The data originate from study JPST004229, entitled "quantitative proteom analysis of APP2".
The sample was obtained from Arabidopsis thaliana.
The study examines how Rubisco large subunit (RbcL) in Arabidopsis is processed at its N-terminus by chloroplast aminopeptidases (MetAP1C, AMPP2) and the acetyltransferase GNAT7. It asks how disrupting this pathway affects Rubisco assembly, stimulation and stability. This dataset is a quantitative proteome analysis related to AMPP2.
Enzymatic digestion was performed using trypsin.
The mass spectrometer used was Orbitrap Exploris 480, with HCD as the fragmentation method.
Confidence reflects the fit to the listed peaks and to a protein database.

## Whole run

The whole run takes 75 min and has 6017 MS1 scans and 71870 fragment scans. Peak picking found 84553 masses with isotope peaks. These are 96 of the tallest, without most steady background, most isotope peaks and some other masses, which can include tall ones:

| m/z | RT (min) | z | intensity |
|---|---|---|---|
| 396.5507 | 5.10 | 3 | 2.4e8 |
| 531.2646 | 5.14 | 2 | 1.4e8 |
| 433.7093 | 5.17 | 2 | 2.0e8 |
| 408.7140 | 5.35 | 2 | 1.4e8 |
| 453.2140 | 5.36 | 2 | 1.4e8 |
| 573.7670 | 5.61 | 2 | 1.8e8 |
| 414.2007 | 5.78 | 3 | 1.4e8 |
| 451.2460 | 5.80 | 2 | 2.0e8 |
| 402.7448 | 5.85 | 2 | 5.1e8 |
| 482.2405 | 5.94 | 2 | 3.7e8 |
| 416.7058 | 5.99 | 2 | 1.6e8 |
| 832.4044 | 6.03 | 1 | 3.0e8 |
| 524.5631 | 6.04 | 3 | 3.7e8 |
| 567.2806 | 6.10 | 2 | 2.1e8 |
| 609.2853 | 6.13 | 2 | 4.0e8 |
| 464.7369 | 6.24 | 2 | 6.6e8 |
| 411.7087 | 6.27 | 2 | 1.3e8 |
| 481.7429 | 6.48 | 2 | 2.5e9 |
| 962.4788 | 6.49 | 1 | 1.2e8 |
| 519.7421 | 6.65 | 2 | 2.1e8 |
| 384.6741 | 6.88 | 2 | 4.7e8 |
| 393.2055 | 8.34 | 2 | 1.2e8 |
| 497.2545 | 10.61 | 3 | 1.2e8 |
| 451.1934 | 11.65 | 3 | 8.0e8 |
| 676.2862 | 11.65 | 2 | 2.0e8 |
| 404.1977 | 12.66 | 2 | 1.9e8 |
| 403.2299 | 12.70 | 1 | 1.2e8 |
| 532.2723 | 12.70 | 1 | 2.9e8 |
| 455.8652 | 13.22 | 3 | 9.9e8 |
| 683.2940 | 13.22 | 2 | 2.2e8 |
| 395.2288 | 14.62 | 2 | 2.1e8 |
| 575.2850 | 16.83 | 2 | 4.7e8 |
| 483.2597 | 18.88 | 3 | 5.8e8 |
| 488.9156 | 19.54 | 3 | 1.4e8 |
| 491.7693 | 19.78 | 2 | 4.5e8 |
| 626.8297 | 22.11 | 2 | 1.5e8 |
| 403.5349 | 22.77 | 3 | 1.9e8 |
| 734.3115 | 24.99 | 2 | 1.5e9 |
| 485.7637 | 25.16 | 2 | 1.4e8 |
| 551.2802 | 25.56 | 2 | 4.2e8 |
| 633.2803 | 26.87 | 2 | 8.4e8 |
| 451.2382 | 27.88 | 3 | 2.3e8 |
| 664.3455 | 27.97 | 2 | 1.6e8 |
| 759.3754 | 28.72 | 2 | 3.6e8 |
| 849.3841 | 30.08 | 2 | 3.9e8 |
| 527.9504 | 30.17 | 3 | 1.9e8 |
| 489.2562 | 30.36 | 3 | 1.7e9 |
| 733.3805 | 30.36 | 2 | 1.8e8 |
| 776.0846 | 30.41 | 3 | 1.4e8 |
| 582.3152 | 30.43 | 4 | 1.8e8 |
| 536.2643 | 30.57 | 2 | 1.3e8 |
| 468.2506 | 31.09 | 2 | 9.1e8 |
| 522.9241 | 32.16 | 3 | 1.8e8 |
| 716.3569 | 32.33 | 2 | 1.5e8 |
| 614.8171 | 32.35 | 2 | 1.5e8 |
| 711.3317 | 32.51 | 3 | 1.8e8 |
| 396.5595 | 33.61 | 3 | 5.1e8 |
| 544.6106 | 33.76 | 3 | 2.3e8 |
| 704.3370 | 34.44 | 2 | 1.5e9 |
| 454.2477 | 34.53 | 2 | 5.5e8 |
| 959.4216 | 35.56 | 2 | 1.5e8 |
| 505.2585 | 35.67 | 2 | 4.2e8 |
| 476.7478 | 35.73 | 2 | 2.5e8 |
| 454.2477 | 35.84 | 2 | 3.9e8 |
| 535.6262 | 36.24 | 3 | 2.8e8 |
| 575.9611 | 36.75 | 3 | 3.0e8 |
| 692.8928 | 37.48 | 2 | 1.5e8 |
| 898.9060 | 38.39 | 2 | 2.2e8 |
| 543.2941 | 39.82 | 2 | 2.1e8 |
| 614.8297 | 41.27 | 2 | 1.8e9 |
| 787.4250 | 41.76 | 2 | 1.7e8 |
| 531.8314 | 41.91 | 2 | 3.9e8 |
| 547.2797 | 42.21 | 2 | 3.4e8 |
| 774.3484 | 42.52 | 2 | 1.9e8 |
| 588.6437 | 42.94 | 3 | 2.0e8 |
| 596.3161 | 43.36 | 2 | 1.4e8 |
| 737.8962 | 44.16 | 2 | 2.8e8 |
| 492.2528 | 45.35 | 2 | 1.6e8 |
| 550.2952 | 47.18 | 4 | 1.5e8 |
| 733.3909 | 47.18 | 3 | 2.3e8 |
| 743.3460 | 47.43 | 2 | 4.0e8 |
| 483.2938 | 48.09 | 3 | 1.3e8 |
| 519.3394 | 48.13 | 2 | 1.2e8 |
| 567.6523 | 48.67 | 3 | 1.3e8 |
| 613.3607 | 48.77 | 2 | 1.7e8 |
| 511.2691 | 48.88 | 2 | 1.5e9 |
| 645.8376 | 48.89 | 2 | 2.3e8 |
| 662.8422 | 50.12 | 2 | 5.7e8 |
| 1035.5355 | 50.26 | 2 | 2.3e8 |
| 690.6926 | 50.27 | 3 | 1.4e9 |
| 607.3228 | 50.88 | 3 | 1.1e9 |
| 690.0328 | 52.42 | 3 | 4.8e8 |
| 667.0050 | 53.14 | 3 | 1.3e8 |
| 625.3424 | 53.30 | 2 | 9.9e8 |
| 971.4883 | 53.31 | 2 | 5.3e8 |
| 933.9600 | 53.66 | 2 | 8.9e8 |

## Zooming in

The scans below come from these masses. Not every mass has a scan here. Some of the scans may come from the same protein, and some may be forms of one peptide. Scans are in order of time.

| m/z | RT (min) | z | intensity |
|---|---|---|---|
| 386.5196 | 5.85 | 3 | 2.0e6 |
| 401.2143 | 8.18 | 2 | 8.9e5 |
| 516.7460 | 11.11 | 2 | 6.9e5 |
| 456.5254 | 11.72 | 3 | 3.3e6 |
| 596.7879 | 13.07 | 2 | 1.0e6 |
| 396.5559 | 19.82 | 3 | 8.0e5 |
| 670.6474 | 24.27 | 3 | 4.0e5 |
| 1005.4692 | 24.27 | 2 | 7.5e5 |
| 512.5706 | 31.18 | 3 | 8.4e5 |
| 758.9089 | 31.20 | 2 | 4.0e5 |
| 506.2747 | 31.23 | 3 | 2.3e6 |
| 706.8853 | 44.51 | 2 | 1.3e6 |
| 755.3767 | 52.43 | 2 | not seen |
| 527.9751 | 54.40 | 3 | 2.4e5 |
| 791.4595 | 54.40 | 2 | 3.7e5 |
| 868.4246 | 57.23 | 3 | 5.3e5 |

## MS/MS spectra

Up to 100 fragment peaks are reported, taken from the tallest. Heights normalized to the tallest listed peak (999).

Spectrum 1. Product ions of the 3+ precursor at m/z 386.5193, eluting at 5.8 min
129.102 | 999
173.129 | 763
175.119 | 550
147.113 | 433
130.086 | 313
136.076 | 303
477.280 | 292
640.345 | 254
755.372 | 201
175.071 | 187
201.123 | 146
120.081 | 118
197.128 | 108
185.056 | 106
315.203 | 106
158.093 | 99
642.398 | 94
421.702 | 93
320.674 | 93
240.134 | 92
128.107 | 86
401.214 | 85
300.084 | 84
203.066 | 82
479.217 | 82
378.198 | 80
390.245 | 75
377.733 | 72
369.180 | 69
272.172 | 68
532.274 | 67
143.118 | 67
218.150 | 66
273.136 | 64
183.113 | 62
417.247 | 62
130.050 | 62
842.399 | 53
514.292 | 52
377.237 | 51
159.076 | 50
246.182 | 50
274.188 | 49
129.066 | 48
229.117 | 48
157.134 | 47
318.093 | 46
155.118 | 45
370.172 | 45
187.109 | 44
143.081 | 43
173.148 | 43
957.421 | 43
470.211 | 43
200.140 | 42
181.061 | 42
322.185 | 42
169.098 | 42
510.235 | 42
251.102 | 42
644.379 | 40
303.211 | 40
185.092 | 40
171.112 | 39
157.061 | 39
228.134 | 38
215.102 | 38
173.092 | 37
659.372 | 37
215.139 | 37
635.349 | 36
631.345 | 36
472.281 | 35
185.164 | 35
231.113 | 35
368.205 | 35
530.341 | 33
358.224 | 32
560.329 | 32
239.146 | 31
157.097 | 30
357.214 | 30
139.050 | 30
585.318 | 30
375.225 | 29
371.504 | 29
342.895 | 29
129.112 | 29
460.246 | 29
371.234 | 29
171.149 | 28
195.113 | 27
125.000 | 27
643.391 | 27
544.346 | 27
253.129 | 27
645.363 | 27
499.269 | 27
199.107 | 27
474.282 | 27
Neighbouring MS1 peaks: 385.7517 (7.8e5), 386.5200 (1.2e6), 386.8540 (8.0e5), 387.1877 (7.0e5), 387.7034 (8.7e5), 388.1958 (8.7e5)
Identified fragments: 129.112 = imm R, 136.076 = imm Y, 158.093 = y1-NH3, 173.129 = a2, 175.119 = y1, 183.113 = b2-H2O, 201.123 = b2, 239.146 = y4^2, 300.084 = int DSD-H2O, 303.211 = y2, 318.093 = int DSD, 320.674 = y5^2, 369.180 = y6-H2O^2, 390.245 = y3, 421.702 = y7^2, 460.246 = y4-NH3, 470.211 = y8-H2O^2, 477.280 = y4, 479.217 = y8^2, 640.345 = y5, 755.372 = y6, 842.399 = y7, 957.421 = y8
Shortlist:
  TVDSDYSSKR (firm, 99%)
From: Multiple organellar RNA editing factor 9, chloroplastic (MORF9, Q9LPZ1)

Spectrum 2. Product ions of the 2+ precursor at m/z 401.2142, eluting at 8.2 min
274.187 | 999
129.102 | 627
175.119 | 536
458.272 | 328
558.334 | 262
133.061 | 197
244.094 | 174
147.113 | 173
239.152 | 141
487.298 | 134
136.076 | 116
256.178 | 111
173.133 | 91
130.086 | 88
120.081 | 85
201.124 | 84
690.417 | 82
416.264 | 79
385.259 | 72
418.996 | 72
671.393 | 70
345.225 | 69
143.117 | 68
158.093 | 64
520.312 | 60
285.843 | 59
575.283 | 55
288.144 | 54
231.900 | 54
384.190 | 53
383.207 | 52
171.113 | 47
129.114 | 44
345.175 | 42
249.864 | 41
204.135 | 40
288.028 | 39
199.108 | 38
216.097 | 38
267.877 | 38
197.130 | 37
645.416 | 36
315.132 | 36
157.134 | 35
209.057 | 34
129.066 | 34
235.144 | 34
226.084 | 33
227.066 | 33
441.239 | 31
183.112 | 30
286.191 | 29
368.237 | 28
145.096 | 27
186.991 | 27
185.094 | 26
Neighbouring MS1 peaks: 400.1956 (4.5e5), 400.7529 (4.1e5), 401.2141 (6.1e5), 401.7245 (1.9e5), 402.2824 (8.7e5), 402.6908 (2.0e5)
Identified fragments: 129.114 = imm R, 158.093 = y1-NH3, 175.119 = y1, 216.097 = a2, 226.084 = b2-H2O, 227.066 = b2-NH3, 244.094 = b2, 315.132 = b3, 345.225 = y3, 416.264 = y4, 487.298 = y5, 558.334 = y6
Shortlist:
  DQAAAGIR (good, 95%)
From: Pleckstrin homology domain-containing protein 1 (PH1, Q9ST43)

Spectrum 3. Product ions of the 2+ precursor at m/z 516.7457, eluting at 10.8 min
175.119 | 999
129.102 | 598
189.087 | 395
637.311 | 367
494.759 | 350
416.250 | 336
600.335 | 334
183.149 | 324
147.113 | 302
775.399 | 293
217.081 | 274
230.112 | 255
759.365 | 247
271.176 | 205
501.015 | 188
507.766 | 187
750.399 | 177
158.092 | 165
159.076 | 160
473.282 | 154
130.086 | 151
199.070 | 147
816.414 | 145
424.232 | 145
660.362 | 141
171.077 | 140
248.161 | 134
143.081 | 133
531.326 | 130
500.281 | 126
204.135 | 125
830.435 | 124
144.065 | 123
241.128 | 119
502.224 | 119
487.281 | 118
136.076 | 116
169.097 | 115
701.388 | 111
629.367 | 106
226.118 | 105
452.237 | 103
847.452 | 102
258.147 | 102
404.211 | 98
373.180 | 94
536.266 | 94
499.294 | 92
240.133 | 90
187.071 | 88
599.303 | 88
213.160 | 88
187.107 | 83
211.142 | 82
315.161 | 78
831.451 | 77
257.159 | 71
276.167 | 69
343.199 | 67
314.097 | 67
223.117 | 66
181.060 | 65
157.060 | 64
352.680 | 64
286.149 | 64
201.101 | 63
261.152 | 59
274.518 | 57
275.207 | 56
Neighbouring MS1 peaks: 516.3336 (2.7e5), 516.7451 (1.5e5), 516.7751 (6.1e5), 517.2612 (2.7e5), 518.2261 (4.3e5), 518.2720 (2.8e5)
Identified fragments: 129.102 = y1-H2O, 130.086 = y1-NH3, 147.113 = y1, 187.107 = y2-NH3, 189.087 = a2, 199.070 = b2-H2O, 204.135 = y2, 217.081 = b2, 314.097 = b3-H2O, 315.161 = y3-H2O, 404.211 = y4, 600.335 = y6, 701.388 = y7, 816.414 = y8
Shortlist:
  DTDTPVAEGK (firm, 99%)
From: Neurofilament protein-like protein (At3g05900, F4J9K9)
Looks chimeric with: TRDEISGVR, charge 2, m/z 516.78; its peaks: 175.119 = y1, 373.180 = b3, 502.224 = b4, 531.326 = y5, 660.362 = y6, 759.365 = b7, 775.399 = y7

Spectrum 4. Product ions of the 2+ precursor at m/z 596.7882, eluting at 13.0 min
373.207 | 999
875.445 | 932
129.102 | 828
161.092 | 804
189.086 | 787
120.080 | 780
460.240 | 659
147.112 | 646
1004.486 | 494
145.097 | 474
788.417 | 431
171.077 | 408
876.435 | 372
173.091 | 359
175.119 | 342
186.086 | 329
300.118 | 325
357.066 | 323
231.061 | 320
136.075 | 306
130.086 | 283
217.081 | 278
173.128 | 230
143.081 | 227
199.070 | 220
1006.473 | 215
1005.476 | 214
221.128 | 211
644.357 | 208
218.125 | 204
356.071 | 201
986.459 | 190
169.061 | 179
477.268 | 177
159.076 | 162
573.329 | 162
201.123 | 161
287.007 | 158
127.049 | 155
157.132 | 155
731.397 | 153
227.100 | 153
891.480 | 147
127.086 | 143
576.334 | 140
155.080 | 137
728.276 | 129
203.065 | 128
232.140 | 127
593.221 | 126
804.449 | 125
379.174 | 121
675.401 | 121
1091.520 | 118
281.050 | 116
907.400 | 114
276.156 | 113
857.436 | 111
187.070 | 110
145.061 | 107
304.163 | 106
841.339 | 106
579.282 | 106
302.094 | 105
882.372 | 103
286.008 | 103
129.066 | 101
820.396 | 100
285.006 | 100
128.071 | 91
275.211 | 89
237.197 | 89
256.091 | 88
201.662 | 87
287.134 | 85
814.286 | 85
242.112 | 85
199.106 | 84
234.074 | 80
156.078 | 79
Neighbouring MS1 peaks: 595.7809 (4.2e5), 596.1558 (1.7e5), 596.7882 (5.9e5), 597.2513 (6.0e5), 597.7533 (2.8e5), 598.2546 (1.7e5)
Identified fragments: 129.102 = y1-H2O, 130.086 = y1-NH3, 147.112 = y1, 161.092 = a2, 171.077 = b2-H2O, 189.086 = b2, 276.156 = y2, 300.118 = b3-H2O, 373.207 = y3, 460.240 = y4, 573.329 = y5, 644.357 = y6, 731.397 = y7, 788.417 = y8, 857.436 = y9-H2O, 875.445 = y9, 1004.486 = y10, 1091.520 = y11
Shortlist:
  TSESGSALSPEK (firm, 99%)
From: Neurofilament protein-like protein (At3g05900, F4J9K9)

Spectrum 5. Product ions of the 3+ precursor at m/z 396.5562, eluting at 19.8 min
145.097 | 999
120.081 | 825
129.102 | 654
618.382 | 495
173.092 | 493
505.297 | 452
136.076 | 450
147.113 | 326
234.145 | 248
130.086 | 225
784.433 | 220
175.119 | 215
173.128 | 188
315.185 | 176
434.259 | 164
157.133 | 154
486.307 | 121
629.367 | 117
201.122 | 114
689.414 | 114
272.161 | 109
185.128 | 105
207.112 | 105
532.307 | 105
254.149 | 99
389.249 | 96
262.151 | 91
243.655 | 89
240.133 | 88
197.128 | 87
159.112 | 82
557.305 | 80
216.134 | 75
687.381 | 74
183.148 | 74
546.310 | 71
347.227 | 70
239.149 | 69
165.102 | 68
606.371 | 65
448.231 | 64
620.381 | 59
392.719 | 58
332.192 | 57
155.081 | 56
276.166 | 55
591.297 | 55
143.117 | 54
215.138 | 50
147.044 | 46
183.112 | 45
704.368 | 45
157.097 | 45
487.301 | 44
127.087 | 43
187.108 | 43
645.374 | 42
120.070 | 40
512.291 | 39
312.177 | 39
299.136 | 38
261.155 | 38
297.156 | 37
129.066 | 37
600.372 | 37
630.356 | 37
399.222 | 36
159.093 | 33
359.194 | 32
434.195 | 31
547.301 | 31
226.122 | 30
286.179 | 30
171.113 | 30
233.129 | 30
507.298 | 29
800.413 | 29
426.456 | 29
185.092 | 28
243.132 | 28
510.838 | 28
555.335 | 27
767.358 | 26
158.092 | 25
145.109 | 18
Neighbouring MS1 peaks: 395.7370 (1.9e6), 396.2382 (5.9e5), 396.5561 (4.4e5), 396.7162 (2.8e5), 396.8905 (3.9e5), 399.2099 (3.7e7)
Identified fragments: 120.081 = imm F, 158.092 = y1-NH3, 175.119 = y1, 243.655 = y4^2, 262.151 = y8^3, 276.166 = y2, 389.249 = y3, 392.719 = y8^2, 486.307 = y4, 630.356 = y6, 687.381 = y7, 784.433 = y8
Shortlist:
  FQKPGGSPITR (firm, 99%)
From: Protein NRT1/ PTR FAMILY 8.3 (NPF8.3, P46032) (or a close relative)

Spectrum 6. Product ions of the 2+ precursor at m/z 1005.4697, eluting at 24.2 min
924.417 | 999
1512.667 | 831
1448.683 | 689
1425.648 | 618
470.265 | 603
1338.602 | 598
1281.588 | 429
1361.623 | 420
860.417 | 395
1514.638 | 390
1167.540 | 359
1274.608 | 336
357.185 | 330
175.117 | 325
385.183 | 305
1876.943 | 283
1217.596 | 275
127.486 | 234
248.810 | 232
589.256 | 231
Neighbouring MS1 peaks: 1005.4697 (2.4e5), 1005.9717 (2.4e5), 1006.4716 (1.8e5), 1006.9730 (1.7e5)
Identified fragments: 175.117 = y1, 860.417 = y9-CH4SO, 924.417 = y9, 1167.540 = y12, 1274.608 = y15-CH4SO, 1281.588 = y14, 1338.602 = y15, 1425.648 = y16, 1512.667 = y17
Shortlist:
  LGGGGGVSSGGGSGVGSGSSNM(+15.99)LR (good, 90%)
From: Protein transport protein Sec61 subunit beta (AXX17_At5g59900, A0A178UKY9)

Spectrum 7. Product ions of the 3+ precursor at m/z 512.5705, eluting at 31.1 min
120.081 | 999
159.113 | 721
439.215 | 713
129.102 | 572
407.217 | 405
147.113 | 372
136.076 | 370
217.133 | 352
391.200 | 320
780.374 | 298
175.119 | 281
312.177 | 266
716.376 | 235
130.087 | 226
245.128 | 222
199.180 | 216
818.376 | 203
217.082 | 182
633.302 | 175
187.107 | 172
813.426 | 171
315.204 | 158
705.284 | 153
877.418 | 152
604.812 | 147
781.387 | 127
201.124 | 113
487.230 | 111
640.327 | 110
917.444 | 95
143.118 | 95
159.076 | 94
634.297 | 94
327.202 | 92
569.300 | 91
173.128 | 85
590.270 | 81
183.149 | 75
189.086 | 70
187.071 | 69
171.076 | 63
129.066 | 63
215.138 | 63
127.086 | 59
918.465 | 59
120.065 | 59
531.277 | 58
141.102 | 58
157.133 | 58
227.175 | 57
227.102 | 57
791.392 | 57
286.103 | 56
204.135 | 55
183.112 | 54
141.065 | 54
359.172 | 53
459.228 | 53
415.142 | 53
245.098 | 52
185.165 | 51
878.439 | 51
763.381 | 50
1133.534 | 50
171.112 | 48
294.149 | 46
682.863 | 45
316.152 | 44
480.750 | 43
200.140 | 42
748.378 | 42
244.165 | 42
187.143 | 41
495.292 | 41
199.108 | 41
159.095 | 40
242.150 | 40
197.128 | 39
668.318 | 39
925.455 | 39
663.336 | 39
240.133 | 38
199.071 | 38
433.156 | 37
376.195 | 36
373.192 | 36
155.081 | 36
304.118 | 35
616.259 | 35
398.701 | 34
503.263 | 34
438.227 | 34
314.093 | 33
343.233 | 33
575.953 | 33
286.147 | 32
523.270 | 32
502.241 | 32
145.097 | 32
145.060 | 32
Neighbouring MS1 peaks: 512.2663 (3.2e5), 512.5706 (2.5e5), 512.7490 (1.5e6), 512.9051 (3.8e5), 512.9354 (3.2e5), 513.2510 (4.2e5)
Identified fragments: 136.076 = imm Y, 159.113 = a2, 175.119 = y1, 187.107 = b2, 312.177 = y2, 316.152 = int VTD, 433.156 = int TDSE, 459.228 = y7^2, 590.270 = y4, 616.259 = y10-NH3^2, 705.284 = y5, 818.376 = y6, 917.444 = y7, 1133.534 = y9
Shortlist:
  SVTDSEVLDYDHR (firm, 99%)
From: Pleckstrin homology domain-containing protein 1 (PH1, Q9ST43)

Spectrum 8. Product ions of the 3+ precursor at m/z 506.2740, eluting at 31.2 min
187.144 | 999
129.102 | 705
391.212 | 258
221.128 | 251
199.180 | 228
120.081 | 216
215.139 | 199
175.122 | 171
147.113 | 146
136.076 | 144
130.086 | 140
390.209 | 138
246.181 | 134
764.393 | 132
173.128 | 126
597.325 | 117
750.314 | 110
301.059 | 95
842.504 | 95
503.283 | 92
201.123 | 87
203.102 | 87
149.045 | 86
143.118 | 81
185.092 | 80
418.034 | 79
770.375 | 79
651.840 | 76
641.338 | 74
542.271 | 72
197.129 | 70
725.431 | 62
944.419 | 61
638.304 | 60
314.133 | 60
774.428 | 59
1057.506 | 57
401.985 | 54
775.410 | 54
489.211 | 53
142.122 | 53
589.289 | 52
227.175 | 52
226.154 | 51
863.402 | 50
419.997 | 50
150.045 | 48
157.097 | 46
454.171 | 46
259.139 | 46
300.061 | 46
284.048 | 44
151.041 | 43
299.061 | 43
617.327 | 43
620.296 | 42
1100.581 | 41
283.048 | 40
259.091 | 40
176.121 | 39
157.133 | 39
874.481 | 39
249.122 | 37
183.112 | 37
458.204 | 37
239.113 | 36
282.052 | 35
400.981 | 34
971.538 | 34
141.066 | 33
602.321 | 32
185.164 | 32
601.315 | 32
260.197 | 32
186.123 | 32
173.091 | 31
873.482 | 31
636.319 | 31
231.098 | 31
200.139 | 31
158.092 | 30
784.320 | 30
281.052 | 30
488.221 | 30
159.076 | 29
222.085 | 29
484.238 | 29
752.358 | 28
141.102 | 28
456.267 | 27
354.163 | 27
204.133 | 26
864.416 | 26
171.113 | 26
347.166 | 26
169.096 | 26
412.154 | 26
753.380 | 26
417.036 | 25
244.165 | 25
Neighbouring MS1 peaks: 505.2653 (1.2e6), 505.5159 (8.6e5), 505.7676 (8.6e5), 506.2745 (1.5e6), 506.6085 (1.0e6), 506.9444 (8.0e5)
Identified fragments: 187.144 = a2, 197.129 = b2-H2O, 215.139 = b2, 246.181 = y2, 484.238 = int EEPK, 597.325 = int PKEEI, 601.315 = y10^2, 636.319 = b11^2, 651.840 = y11^2, 842.504 = y7, 971.538 = y8, 1100.581 = y9
Shortlist:
  TITTEEPKEEIKV (firm, 99%)
From: Neurofilament protein-like protein (At3g05900, F4J9K9)

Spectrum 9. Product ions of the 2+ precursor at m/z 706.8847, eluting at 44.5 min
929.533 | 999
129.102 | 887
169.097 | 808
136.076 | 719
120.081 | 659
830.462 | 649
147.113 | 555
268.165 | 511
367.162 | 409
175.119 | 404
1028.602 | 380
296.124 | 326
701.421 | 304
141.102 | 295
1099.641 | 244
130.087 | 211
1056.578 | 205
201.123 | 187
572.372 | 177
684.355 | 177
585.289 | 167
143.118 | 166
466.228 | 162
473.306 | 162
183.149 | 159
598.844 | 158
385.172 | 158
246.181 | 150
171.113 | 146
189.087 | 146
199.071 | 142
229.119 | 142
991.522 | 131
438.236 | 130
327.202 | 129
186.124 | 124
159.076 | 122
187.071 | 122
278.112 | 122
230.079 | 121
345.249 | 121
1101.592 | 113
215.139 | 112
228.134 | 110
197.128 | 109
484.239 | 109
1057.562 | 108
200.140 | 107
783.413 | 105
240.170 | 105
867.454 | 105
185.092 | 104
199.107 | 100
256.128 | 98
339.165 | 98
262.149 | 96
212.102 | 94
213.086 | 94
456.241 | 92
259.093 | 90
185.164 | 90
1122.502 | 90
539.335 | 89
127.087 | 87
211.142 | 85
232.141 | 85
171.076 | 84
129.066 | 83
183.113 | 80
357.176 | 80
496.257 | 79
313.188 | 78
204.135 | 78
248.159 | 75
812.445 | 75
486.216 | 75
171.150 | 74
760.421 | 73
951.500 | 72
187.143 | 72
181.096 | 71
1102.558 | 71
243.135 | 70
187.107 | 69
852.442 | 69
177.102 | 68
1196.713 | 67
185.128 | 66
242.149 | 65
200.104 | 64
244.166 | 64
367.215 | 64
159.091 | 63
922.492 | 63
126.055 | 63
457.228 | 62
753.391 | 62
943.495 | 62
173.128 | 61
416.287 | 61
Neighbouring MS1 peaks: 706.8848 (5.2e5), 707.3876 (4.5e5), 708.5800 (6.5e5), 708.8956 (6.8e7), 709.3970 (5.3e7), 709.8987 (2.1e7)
Identified fragments: 129.102 = y1-H2O, 130.087 = y1-NH3, 147.113 = y1, 189.087 = a2, 199.071 = b2-H2O, 228.134 = int VGA, 246.181 = y2, 256.128 = int SPA, 268.165 = int PAV, 296.124 = b3-H2O, 327.202 = int VGAV, 345.249 = y3, 357.176 = a4, 367.162 = b4-H2O, 385.172 = b4, 416.287 = y4, 457.228 = int VVEE, 466.228 = b5-H2O, 473.306 = y5, 484.239 = b5, 572.372 = y6, 598.844 = y12^2, 701.421 = y7, 812.445 = y8-H2O, 830.462 = y8, 929.533 = y9, 1028.602 = y10, 1099.641 = y11
Shortlist:
  ESPAVVEEVGAVVK (firm, 99%)
From: Neurofilament protein-like protein (At3g05900, F4J9K9)

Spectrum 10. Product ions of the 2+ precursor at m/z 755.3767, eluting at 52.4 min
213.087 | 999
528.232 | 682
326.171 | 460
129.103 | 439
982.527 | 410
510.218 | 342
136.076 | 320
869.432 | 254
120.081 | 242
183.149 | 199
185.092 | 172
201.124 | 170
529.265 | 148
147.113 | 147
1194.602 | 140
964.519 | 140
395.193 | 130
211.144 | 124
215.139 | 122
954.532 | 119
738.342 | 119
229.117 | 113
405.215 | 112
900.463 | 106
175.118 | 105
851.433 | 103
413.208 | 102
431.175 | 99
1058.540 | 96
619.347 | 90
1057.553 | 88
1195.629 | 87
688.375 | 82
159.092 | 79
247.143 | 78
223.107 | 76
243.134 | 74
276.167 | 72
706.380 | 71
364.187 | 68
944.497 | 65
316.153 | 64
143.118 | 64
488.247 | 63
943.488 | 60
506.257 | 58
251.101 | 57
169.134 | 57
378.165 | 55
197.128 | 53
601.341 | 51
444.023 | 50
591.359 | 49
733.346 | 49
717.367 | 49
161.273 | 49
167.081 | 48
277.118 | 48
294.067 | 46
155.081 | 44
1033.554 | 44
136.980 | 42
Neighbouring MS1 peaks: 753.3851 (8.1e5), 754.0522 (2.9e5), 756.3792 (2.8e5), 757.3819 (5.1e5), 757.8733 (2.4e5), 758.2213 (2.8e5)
Identified fragments: 120.081 = imm F, 129.103 = y1-H2O, 136.076 = imm Y, 147.113 = y1, 316.153 = b3, 326.171 = int DLP, 395.193 = b4-H2O, 413.208 = b4, 510.218 = b5-H2O, 528.232 = b5, 688.375 = y6-H2O, 706.380 = y6, 964.519 = y8-H2O, 982.527 = y8, 1194.602 = y10
Shortlist:
  SDLPDYIVPFDTK (good, 85%)
From: 5'-3' exonuclease family protein (OEX1, A8MQG8)

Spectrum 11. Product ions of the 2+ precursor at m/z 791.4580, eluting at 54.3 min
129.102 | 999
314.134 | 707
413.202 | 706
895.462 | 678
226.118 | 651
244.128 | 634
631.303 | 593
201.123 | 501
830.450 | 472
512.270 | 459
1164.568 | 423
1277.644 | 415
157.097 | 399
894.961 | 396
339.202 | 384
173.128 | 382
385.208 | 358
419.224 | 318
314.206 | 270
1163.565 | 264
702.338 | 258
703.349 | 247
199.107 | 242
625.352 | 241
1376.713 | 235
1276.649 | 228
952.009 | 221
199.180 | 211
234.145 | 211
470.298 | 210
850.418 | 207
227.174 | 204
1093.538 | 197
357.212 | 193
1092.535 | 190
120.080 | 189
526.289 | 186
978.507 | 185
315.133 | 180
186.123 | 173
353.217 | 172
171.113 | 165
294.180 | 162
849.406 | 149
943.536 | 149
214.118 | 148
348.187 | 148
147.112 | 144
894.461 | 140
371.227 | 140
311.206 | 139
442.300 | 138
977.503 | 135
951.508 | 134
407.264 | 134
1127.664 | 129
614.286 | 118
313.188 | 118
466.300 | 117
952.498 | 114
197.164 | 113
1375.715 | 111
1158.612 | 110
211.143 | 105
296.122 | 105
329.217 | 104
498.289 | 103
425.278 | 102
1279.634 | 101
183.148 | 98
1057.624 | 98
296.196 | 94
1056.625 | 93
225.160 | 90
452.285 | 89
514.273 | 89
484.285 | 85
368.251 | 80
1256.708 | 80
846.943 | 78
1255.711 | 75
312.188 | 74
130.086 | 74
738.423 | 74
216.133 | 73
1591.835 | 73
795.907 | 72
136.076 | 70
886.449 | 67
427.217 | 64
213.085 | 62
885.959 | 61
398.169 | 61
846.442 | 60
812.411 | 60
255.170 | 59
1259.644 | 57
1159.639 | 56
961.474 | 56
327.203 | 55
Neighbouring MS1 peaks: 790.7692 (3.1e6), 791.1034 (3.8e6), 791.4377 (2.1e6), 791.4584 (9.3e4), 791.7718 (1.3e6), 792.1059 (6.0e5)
Identified fragments: 136.076 = imm Y, 186.123 = a2, 214.118 = b2, 327.203 = b3, 526.289 = b5, 830.450 = y7, 943.536 = y8, 1056.625 = y9, 1057.624 = y9 iso1, 1127.664 = y10, 1255.711 = y11, 1256.708 = y11 iso1
Shortlist:
  NVLQAIIPYAPNLR (good, 90%)
From: 3-oxo-Delta(4,5)-steroid 5-beta-reductase (VEP1, Q9STX2)
Looks chimeric with: GVSLLLPTDVVIADKFAPDANSK, charge 3, m/z 790.77; its peaks: 147.112 = y1, 157.097 = b2, 234.145 = y2, 244.128 = b3, 348.187 = y3, 357.212 = b4, 419.224 = y4, 470.298 = b5, 631.303 = y6, 702.338 = y7, 849.406 = y8, 977.503 = y9, 1092.535 = y10, 1163.565 = y11, 1276.649 = y12, 1375.715 = y13

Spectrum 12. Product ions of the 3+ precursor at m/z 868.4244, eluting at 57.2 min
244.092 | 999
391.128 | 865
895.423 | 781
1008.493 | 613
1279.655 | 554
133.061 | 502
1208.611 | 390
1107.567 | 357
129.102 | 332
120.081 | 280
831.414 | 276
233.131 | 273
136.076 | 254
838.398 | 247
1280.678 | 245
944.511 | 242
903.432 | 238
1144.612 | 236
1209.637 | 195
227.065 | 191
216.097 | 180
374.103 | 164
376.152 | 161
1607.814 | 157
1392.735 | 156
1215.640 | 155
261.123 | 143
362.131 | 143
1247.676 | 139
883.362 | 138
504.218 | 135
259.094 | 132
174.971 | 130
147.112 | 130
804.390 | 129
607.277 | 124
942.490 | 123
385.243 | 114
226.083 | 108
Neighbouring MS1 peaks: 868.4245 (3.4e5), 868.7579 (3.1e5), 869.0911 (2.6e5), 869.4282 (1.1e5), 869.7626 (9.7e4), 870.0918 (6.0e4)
Identified fragments: 129.102 = y1-H2O, 136.076 = imm Y, 147.112 = y1, 216.097 = a2, 226.083 = b2-H2O, 227.065 = b2-NH3, 244.092 = b2, 259.094 = int EE, 374.103 = b3-NH3, 376.152 = int M(+15.99)ID, 385.243 = int LATV, 391.128 = b3, 504.218 = b4, 831.414 = y8-CH4SO, 838.398 = y7, 883.362 = b7, 895.423 = y8, 942.490 = y17^2, 1008.493 = y9, 1107.567 = y10, 1144.612 = y11-CH4SO, 1208.611 = y11, 1279.655 = y12, 1392.735 = y13, 1607.814 = y15
Shortlist:
  DQM(+15.99)IDTYLNTLATVLGSM(+15.99)EEAKK (firm, 99%)
From: Multiple organellar RNA editing factor 9, chloroplastic (MORF9, Q9LPZ1)

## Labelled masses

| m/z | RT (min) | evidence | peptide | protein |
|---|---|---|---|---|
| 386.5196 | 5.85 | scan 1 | TVDSDYSSKR | MORF9 |
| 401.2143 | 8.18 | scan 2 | DQAAAGIR | PH1 |
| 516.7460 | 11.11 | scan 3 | DTDTPVAEGK | Neurofilament protein-like protein (F4J9K9) |
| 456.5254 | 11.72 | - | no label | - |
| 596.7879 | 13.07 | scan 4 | TSESGSALSPEK | Neurofilament protein-like protein (F4J9K9) |
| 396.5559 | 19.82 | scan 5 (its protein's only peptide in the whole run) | FQKPGGSPITR | NPF8.3 (or a close relative) (rests on one peptide) |
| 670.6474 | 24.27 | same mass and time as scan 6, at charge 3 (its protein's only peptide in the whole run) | LGGGGGVSSGGGSGVGSGSSNM(+15.99)LR | Protein transport protein Sec61 subunit beta (A0A178UKY9) (rests on one peptide) |
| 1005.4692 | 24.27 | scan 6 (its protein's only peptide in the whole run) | LGGGGGVSSGGGSGVGSGSSNM(+15.99)LR | Protein transport protein Sec61 subunit beta (A0A178UKY9) (rests on one peptide) |
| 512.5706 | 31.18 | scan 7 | SVTDSEVLDYDHR | PH1 |
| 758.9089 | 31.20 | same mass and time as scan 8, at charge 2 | TITTEEPKEEIKV | Neurofilament protein-like protein (F4J9K9) |
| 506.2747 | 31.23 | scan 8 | TITTEEPKEEIKV | Neurofilament protein-like protein (F4J9K9) |
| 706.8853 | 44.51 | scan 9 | ESPAVVEEVGAVVK | Neurofilament protein-like protein (F4J9K9) |
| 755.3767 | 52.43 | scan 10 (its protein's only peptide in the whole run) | SDLPDYIVPFDTK | OEX1 (rests on one peptide) |
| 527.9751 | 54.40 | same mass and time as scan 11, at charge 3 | NVLQAIIPYAPNLR | VEP1 |
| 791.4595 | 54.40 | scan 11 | NVLQAIIPYAPNLR | VEP1 |
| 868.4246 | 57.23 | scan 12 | DQM(+15.99)IDTYLNTLATVLGSM(+15.99)EEAKK | MORF9 |

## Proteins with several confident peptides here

- Scans 1 and 12: 2 peptides of Multiple organellar RNA editing factor 9, chloroplastic (MORF9, Q9LPZ1). These scans cover residues 61-70 and 105-127 of its 232 residues.
- Scans 2 and 7: 2 peptides of Pleckstrin homology domain-containing protein 1 (PH1, Q9ST43). These scans cover residues 60-67 and 132-144 of its 145 residues.
- Scans 3, 4, 8 and 9: 4 peptides of Neurofilament protein-like protein (At3g05900, F4J9K9). These scans cover residues 70-83, 481-492, 561-570 and 661-673 of its 673 residues.